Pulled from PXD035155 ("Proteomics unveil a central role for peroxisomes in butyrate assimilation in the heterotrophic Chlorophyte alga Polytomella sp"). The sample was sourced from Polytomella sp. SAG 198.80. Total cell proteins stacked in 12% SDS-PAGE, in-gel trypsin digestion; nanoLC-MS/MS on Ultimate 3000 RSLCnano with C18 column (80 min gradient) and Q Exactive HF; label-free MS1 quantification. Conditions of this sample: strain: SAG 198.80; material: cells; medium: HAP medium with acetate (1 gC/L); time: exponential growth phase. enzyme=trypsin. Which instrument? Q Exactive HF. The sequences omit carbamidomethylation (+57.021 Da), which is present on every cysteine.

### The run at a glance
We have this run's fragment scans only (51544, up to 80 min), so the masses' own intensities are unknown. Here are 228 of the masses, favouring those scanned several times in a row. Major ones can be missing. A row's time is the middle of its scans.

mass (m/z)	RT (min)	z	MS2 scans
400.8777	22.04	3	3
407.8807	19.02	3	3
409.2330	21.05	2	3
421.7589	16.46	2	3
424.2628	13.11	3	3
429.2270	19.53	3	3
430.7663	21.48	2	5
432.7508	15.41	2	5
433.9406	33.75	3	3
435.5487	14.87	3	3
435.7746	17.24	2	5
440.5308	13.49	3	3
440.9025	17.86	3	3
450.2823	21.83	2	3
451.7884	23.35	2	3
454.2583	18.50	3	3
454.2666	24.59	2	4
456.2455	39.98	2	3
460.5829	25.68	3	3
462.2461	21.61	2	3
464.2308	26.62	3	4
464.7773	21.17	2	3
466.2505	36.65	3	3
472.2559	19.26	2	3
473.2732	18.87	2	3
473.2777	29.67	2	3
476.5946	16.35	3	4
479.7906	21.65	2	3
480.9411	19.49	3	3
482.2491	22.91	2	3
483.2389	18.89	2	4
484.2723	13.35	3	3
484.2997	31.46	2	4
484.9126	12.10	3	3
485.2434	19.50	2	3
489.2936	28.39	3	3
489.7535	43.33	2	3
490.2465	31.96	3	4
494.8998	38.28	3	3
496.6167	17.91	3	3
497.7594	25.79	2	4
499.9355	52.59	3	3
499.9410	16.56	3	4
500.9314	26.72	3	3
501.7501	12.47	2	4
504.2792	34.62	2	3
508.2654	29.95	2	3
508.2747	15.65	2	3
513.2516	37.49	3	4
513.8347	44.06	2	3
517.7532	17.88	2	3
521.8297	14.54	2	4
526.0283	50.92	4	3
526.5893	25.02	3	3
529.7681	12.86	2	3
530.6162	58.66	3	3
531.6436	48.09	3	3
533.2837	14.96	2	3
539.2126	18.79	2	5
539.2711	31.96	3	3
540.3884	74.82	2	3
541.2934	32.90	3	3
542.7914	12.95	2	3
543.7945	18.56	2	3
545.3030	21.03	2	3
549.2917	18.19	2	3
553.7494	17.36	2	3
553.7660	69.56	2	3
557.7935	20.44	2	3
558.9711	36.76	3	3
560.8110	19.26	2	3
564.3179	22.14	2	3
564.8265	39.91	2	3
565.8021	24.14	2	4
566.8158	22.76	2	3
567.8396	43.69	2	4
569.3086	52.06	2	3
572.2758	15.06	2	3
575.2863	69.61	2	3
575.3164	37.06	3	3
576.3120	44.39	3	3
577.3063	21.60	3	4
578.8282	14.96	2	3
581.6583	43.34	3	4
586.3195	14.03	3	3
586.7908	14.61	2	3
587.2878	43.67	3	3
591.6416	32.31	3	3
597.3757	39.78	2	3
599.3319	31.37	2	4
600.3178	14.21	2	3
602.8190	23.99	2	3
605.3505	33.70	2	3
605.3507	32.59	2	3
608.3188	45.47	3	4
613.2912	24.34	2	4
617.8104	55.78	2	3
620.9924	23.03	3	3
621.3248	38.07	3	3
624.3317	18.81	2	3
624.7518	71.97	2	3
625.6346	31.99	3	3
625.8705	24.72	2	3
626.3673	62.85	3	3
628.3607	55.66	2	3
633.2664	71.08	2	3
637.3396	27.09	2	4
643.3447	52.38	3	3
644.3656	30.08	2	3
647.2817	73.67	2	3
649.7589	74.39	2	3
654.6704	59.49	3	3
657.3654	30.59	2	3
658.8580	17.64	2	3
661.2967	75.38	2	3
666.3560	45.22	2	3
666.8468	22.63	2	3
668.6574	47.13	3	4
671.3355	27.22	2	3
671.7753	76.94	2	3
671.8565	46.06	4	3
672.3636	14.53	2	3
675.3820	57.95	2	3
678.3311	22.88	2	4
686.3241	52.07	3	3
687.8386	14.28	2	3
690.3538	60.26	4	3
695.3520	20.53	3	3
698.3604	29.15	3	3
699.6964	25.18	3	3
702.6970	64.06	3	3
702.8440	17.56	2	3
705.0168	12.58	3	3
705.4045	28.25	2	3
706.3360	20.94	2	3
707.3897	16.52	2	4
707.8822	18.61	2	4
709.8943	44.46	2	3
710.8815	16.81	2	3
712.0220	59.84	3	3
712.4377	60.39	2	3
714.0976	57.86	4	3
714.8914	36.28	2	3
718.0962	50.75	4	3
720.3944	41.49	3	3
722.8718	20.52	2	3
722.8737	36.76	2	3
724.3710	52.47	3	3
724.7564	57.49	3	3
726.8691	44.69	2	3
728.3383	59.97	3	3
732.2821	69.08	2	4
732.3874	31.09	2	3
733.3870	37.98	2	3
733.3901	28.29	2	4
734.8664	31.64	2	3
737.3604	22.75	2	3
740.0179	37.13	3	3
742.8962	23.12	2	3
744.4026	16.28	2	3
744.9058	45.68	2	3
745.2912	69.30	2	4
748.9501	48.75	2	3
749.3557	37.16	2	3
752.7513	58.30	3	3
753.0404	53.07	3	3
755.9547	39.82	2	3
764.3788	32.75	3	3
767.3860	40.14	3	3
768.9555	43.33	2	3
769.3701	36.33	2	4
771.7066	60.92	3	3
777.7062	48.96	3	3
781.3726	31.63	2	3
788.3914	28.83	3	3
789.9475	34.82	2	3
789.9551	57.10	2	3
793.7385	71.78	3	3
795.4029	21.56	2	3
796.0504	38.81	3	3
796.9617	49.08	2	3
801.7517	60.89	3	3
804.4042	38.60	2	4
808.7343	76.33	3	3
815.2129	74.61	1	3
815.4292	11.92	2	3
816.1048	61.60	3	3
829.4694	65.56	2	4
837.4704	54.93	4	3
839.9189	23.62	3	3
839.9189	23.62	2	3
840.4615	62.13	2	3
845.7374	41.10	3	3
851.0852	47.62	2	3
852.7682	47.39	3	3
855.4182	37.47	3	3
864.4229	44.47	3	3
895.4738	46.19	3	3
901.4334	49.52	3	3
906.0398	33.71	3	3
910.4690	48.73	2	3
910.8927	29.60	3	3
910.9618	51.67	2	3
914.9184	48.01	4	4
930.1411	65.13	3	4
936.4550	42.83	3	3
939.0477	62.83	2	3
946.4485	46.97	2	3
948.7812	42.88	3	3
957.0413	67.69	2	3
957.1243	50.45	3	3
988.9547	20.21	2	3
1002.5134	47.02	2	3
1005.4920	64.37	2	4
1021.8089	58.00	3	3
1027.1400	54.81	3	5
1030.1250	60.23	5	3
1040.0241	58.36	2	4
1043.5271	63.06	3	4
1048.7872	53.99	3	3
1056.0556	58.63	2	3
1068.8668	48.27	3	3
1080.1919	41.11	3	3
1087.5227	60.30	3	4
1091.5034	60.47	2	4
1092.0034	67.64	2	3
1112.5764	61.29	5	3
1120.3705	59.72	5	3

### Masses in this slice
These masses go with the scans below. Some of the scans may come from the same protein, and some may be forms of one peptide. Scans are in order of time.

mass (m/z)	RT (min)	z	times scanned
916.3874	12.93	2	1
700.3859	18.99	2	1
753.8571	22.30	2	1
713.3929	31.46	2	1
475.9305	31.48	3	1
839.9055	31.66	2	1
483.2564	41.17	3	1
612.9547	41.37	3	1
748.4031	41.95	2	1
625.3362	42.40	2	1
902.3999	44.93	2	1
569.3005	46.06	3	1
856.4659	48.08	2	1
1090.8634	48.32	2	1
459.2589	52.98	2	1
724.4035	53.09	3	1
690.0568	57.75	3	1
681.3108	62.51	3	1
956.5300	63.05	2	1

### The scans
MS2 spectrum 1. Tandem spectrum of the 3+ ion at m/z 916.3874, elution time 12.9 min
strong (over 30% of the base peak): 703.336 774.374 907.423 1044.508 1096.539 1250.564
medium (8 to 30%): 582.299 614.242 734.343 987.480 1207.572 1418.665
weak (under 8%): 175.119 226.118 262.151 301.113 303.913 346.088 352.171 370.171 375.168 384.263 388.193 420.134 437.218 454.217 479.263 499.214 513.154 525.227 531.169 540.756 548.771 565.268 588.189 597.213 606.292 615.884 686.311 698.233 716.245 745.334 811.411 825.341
Best match: DDDGQGQPQGSEDPNYGGGVAPGTADSR, very high, 99%
Identified fragments: y1 = 175.119 | int. QP = 226.118 | y2 = 262.151 | int. DGQ = 301.113 | b3 = 346.088 | y7++ = 352.171 | int. PQGS = 370.171 | int. PNY = 375.168 | int. PQGSE = 499.214 | b5-H2O = 513.154 | b5 = 531.169 | b6 = 588.189 | int. PQGSED = 614.242 | y7-NH3 = 686.311 | b7-H2O = 698.233 | y7 = 703.336 | b7 = 716.245 | y8 = 774.374 | y11 = 987.480 | y12 = 1044.508 | y13 = 1207.572 | y15 = 1418.665

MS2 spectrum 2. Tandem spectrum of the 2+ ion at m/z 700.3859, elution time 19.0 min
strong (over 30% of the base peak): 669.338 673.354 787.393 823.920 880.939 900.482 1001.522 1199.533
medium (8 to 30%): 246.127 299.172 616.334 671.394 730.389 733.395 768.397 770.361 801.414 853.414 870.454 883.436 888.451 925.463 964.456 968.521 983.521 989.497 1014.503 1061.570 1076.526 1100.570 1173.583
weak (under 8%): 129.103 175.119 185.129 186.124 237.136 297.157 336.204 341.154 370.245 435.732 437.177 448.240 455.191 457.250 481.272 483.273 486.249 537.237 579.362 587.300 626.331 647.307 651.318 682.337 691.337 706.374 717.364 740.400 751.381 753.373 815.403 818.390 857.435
Best match: LLPSTSAGGAAALDR, very high, 99%
Identified fragments: y1 = 175.119 | y10-H2O++ = 435.732 | y11-H2O++ = 486.249 | y13++ = 587.300 | y6 = 616.334 | y7 = 673.354 | y8 = 730.389 | y9 = 801.414 | y10-H2O = 870.454 | y10 = 888.451 | y11 = 989.497 | y12 = 1076.526 | y13 = 1173.583
Apparently also in the isolation window: LANVTINGPADVSK [z=2] - b2 = 185.129 | b3 = 299.172 | y4 = 448.240 | y8 = 787.393 | y10 = 1001.522

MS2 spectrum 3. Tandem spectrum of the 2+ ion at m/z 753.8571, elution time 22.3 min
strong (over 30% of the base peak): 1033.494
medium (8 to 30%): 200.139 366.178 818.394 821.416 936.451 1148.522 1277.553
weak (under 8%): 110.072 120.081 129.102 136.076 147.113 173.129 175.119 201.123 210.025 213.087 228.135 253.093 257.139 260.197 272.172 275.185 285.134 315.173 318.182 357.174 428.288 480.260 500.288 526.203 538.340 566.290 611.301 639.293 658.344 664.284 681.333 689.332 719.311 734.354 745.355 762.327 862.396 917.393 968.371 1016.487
Best match: NIEDPDYGSLEPR selected as M+2, very high, 99%
Identified fragments: imm. Y = 136.076 | int. SL-CO = 173.129 | y1 = 175.119 | a2 = 200.139 | int. SL = 201.123 | int. DP = 213.087 | b2 = 228.135 | y2 = 272.172 | b3 = 357.174 | y11++ = 639.293 | y6 = 658.344 | y7 = 821.416 | y8 = 936.451 | y9 = 1033.494 | y10 = 1148.522 | y11 = 1277.553

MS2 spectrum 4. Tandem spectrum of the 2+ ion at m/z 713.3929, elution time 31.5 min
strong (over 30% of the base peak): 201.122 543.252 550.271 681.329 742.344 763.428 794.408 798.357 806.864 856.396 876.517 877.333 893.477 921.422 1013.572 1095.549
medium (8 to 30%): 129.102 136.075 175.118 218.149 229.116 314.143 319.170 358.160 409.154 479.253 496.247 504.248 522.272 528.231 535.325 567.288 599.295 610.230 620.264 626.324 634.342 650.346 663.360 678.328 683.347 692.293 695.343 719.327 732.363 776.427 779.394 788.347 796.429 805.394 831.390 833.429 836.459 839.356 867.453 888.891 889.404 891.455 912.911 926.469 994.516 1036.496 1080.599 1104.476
Best match: ANQVHIIDFGLAK, very high, 99%
Identified fragments: y1-H2O = 129.102 | y2-NH3 = 201.122 | y2 = 218.149 | b3 = 314.143 | a5 = 522.272 | y5 = 535.325 | b5 = 550.271 | y6 = 650.346 | b6 = 663.360 | y7 = 763.428 | b7 = 776.427 | y8 = 876.517 | b8 = 891.455 | y9 = 1013.572 | b10 = 1095.549

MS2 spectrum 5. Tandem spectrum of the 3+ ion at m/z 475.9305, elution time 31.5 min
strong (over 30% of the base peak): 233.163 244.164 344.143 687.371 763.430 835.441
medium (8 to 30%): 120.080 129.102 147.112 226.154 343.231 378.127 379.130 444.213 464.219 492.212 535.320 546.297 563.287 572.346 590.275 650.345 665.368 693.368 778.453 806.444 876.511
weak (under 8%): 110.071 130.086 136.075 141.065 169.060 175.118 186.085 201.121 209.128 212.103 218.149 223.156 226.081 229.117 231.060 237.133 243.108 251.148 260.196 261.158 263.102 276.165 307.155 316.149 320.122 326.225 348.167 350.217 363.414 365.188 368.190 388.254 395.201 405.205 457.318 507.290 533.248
The same neutral mass as scan 4, in a different charge state and at about the same time. Shared peaks include scan 4's y2, y5, y6, y7 and y8.
Best match: ANQVHIIDFGLAK, very high, 99%
Identified fragments: imm. H = 110.071 | imm. F = 120.080 | y1-H2O = 129.102 | y1-NH3 = 130.086 | y1 = 147.112 | b2-NH3 = 169.060 | b2 = 186.085 | y2-NH3 = 201.121 | y2 = 218.149 | y4 = 388.254 | b4-H2O = 395.201 | y9++ = 507.290 | b5-NH3 = 533.248 | y5 = 535.320 | y6 = 650.345 | y7 = 763.430 | y8 = 876.511

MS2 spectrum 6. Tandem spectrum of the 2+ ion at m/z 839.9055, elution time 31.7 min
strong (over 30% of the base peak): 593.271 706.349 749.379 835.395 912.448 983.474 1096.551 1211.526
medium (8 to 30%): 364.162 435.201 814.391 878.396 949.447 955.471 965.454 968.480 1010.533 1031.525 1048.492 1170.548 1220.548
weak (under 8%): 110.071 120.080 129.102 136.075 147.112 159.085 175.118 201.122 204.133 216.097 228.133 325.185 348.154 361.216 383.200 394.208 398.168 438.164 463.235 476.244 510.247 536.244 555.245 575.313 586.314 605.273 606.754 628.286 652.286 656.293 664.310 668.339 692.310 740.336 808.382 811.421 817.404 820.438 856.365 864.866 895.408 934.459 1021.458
Best match: unassigned

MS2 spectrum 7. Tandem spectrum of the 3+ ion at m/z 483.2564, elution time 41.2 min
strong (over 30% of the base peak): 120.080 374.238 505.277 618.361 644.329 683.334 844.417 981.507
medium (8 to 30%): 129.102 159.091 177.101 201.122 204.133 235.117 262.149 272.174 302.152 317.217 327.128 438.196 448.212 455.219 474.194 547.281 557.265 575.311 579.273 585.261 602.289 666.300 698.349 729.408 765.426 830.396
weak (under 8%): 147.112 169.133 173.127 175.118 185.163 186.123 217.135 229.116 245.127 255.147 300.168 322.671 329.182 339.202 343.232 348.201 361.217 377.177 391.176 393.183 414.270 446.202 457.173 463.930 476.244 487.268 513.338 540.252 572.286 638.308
Best match: DIKPDNFLMGLGK, very high, 99%
Identified fragments: imm. F = 120.080 | y1-H2O = 129.102 | y1 = 147.112 | y2-H2O = 186.123 | a2 = 201.122 | y2 = 204.133 | b2 = 229.116 | int. LMG = 302.152 | y3 = 317.217 | int. PDN = 327.128 | b3-H2O = 339.202 | y4 = 374.238 | int. KPDN = 455.219 | int. PDNF = 474.194 | y5 = 505.277 | b10-H2O++ = 557.265 | y6 = 618.361 | b6-NH3 = 666.300 | b6 = 683.334 | y7 = 765.426 | b7 = 830.396

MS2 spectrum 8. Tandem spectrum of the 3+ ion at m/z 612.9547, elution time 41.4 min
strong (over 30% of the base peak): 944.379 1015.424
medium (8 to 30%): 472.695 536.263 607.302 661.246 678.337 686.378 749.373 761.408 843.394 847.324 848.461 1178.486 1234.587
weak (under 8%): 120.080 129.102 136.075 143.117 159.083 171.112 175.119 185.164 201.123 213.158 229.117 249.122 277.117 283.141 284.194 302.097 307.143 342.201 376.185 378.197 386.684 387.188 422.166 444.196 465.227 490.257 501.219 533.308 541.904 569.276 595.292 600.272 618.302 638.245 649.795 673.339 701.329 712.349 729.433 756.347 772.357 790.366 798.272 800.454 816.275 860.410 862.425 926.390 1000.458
Best match: SIGNATNNAASSAKSNSDK, moderate, 65%
Identified fragments: y1-H2O = 129.102 | b2 = 201.123 | y6 = 678.337 | y7 = 749.373 | b8 = 772.357 | y16++ = 790.366 | b9 = 843.394

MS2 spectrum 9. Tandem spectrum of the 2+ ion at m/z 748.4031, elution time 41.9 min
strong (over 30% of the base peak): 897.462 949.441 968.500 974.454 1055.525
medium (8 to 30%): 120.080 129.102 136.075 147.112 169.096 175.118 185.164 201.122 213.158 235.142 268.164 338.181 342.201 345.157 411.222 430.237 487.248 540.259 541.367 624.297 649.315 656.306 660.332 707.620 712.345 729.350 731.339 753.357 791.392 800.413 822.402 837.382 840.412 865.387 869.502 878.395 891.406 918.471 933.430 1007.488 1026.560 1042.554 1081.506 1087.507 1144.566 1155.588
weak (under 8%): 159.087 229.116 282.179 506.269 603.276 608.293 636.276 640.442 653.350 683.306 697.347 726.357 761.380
Best match: LVEVSAPFLETYK, very high, 99%
Identified fragments: imm. F = 120.080 | y1-H2O = 129.102 | imm. Y = 136.075 | y1 = 147.112 | a2 = 185.164 | b2 = 213.158 | b3 = 342.201 | y3 = 411.222 | y4 = 540.259 | y5 = 653.350 | y6 = 800.413 | y7 = 897.462 | y8 = 968.500 | y9 = 1055.525

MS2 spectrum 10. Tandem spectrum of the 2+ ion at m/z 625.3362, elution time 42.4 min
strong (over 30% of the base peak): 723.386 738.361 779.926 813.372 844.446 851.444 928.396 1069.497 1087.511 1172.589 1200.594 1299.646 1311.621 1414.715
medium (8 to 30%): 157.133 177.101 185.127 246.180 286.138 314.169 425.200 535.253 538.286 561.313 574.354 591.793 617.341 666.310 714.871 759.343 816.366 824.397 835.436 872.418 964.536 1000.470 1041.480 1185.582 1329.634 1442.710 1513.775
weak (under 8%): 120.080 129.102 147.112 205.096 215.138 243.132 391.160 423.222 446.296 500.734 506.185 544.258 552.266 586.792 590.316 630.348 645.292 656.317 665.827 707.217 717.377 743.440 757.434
Best match: GDLIIAELYDK, high, 90%
Identified fragments: y1-H2O = 129.102 | y1 = 147.112 | b3 = 286.138 | y3 = 425.200 | y4 = 538.286 | y6 = 738.361 | y7 = 851.444 | y8 = 964.536

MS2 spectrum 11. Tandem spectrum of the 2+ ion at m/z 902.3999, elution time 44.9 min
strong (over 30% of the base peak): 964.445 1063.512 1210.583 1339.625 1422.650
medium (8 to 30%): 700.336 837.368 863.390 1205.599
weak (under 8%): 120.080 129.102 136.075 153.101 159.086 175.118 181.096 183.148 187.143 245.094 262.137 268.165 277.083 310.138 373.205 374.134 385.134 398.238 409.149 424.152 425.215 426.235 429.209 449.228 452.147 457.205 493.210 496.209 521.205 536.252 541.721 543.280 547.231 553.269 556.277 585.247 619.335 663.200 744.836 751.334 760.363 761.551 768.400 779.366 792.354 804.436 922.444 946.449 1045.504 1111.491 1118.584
Best match: GYPM(+15.99)EFVTYFQYSR, very high, 99%
Identified fragments: imm. F = 120.080 | imm. Y = 136.075 | y1 = 175.118 | int. PM(+15.99) = 245.094 | int. M(+15.99)E = 277.083 | int. PM(+15.99)E = 374.134 | int. M(+15.99)EF = 424.152 | y3 = 425.215 | int. PM(+15.99)EF = 521.205 | y4 = 553.269 | y5 = 700.336 | y12-CH4SO++ = 760.363 | y12++ = 792.354 | y6 = 863.390 | y7 = 964.445 | y8-H2O = 1045.504 | y8 = 1063.512 | y9 = 1210.583 | y10 = 1339.625 | y11-CH4SO = 1422.650

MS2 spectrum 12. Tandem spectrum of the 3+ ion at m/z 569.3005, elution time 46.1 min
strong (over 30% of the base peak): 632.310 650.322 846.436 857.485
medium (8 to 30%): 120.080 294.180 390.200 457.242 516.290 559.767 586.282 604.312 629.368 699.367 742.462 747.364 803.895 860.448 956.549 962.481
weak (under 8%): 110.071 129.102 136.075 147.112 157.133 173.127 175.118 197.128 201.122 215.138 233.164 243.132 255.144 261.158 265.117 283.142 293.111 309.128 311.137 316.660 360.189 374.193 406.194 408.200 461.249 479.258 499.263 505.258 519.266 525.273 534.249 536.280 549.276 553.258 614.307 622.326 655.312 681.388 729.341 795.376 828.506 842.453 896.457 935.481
Best match: EIVHGNPLFLEYFK, very high, 99%
Identified fragments: imm. H = 110.071 | imm. F = 120.080 | y1-H2O = 129.102 | imm. Y = 136.075 | y1 = 147.112 | a2 = 215.138 | int. LF-CO = 233.164 | b2 = 243.132 | int. LF = 261.158 | int. EY-CO = 265.117 | int. YF-CO = 283.142 | int. EY = 293.111 | y2 = 294.180 | int. HGN = 309.128 | int. YF = 311.137 | b6-H2O++ = 316.660 | b7++ = 374.193 | int. FLE = 390.200 | int. LEY = 406.194 | y3 = 457.242 | b4-H2O = 461.249 | b4 = 479.258 | b5 = 536.280 | int. FLEY = 553.258 | y4 = 586.282 | a6 = 622.326 | b6-H2O = 632.310 | b6 = 650.322 | y5 = 699.367 | b8-H2O = 842.453 | y6 = 846.436 | b8 = 860.448

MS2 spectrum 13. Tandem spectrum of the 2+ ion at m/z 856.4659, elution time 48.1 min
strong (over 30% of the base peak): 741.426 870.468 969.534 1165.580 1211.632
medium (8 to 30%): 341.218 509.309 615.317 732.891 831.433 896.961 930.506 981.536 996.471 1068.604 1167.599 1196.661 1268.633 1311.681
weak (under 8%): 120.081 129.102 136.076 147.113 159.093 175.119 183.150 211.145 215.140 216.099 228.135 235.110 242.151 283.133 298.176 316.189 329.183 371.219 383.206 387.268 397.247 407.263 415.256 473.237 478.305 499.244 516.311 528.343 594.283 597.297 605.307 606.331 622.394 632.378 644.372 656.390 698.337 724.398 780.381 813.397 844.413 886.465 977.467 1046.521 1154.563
Best match: QSLLTWTEELPAPPK selected as M+2, moderate, 65%
Identified fragments: y1-H2O = 129.102 | y1 = 147.113 | imm. W = 159.093 | b2 = 216.099 | b3 = 329.183 | y3 = 341.218 | y5 = 509.309 | y6 = 622.394 | y9 = 981.536 | y10 = 1167.599 | y11 = 1268.633

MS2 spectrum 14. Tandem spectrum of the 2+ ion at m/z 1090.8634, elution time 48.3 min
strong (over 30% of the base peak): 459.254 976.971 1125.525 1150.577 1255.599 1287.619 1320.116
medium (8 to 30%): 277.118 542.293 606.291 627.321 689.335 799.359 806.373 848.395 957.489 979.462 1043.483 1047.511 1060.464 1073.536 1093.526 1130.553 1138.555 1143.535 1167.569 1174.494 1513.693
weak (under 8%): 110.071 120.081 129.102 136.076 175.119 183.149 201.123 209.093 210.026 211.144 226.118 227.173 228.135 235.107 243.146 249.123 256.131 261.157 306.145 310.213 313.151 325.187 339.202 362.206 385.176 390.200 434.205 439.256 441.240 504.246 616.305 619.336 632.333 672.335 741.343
Best match: unknown

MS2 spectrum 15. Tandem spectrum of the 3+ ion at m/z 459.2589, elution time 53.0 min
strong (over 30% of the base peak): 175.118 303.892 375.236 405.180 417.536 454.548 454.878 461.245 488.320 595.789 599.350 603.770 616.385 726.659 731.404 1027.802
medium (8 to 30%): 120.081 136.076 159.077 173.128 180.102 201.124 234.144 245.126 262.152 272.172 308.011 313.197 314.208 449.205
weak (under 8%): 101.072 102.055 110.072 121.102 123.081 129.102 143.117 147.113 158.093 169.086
Best match: TVLM(+15.99)LADQLLSR, very high, 99%
Identified fragments: imm. Q = 101.072 | y1-NH3 = 158.093 | a2 = 173.128 | y1 = 175.118 | b2 = 201.124 | y2-NH3 = 245.126 | y2 = 262.152 | b3 = 314.208 | y3 = 375.236 | b4 = 461.245 | y4 = 488.320 | y5-NH3 = 599.350 | y5 = 616.385 | y6 = 731.404

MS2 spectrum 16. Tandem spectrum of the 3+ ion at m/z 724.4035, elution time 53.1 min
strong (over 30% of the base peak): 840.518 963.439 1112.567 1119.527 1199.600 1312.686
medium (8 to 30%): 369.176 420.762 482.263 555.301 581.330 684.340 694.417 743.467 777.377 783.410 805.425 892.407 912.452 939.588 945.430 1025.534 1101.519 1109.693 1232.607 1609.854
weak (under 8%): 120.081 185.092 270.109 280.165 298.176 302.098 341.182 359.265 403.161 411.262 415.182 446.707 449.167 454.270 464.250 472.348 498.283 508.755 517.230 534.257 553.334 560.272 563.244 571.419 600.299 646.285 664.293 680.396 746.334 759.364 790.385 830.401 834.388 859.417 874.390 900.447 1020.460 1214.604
Best match: not identified

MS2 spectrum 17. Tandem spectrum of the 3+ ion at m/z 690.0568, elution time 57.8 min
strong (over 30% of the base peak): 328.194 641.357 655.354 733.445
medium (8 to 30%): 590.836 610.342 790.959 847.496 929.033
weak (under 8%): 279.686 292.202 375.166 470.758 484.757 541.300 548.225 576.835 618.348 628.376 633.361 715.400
Best match: NPYIDPINILQTEILRR, high, 90%
Identified fragments: b3 = 375.166 | y10++ = 628.376 | y12++ = 733.445 | y13++ = 790.959 | y14++ = 847.496 | y15++ = 929.033

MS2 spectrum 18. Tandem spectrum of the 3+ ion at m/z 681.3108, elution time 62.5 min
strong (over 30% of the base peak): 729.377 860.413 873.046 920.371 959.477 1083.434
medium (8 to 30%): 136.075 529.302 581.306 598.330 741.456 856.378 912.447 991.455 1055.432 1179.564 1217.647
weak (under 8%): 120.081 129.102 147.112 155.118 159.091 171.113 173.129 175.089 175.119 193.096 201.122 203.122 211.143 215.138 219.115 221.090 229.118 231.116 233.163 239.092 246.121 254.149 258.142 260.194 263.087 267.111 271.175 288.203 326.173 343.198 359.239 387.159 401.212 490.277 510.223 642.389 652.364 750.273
Best match: RDDM(+15.99)ESLGYVMMYFLR, very high, 99%
Identified fragments: imm. F = 120.081 | imm. Y = 136.075 | int. LG = 171.113 | int. SL-CO = 173.129 | y1 = 175.119 | int. GY-CO = 193.096 | int. SL = 201.122 | int. VM-CO = 203.122 | int. GY = 221.090 | int. VM = 231.116 | int. SLG = 258.142 | int. MM = 263.087 | y2-NH3 = 271.175 | y2 = 288.203 | b3 = 387.159 | y4-NH3 = 581.306 | y4 = 598.330 | y5 = 729.377 | b6 = 750.273 | b8-CH4SO = 856.378 | y6 = 860.413 | b8 = 920.371 | y7 = 959.477 | b9 = 1083.434 | y9 = 1179.564

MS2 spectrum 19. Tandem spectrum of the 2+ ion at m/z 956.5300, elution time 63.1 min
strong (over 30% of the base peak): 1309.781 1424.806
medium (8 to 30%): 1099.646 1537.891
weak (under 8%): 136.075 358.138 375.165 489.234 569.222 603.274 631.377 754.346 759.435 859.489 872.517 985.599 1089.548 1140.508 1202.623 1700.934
Best match: NPYIDPINILQTEILR, very high, 99%
Identified fragments: imm. Y = 136.075 | b3-NH3 = 358.138 | b3 = 375.165 | int. PYID = 489.234 | b5 = 603.274 | y5 = 631.377 | y6 = 759.435 | y7 = 872.517 | y8 = 985.599 | y9 = 1099.646 | y11 = 1309.781 | y12 = 1424.806 | y13 = 1537.891

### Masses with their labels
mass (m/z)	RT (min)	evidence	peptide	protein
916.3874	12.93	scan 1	DDDGQGQPQGSEDPNYGGGVAPGTADSR	non-specific serine/threonine protein kinase (A0A7S0UWP0)
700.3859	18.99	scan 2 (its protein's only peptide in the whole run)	LLPSTSAGGAAALDR	Piwi domain-containing protein (A0A7S0YMG6) (rests on one peptide)
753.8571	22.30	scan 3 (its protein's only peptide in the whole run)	NIEDPDYGSLEPR selected as M+2	Uncharacterized protein (A0A7S0USS0) (rests on one peptide)
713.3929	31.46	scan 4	ANQVHIIDFGLAK	non-specific serine/threonine protein kinase (A0A7S0UWP0)
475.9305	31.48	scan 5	ANQVHIIDFGLAK	non-specific serine/threonine protein kinase (A0A7S0UWP0)
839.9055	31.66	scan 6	not assigned	-
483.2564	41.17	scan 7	DIKPDNFLMGLGK	non-specific serine/threonine protein kinase (A0A7S0UWP0)
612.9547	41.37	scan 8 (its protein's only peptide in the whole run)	SIGNATNNAASSAKSNSDK (uncertain)	Uncharacterized protein (A0A7S0VD21), if the peptide is right (rests on one peptide)
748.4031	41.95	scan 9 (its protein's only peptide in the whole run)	LVEVSAPFLETYK	Diphthine--ammonia ligase (A0A7S0YD75) (rests on one peptide)
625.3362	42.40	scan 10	GDLIIAELYDK	Phosphoenolpyruvate carboxylase (A0A7S0V6Q7)
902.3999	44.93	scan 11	GYPM(+15.99)EFVTYFQYSR	non-specific serine/threonine protein kinase (A0A7S0UWP0)
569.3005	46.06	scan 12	EIVHGNPLFLEYFK	Phosphoenolpyruvate carboxylase (A0A7S0V6Q7)
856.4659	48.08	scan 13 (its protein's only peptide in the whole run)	QSLLTWTEELPAPPK selected as M+2 (uncertain)	Uncharacterized protein (A0A7S0USS0), if the peptide is right (rests on one peptide)
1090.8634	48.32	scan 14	not assigned	-
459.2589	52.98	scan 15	TVLM(+15.99)LADQLLSR	non-specific serine/threonine protein kinase (A0A7S0UWP0)
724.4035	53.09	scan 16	not assigned	-
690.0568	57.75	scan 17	NPYIDPINILQTEILRR	Phosphoenolpyruvate carboxylase (A0A7S0V6Q7)
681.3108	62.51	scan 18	RDDM(+15.99)ESLGYVMMYFLR	non-specific serine/threonine protein kinase (A0A7S0UWP0)
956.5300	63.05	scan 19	NPYIDPINILQTEILR	Phosphoenolpyruvate carboxylase (A0A7S0V6Q7)

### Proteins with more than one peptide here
- Scans 1, 4, 5, 7, 11, 15 and 18: 6 peptides of non-specific serine/threonine protein kinase (PPAR00522_LOCUS7759, A0A7S0UWP0, Polytomella parva). These scans cover residues 106-117, 130-142, 144-156, 195-210, 245-258 and 311-338 of its 343 residues.
- Scans 10, 12, 17 and 19: 4 peptides of Phosphoenolpyruvate carboxylase (PPAR00522_LOCUS15599, A0A7S0V6Q7, Polytomella parva). These scans cover residues 232-245, 337-347 and 397-413 of its 442 residues.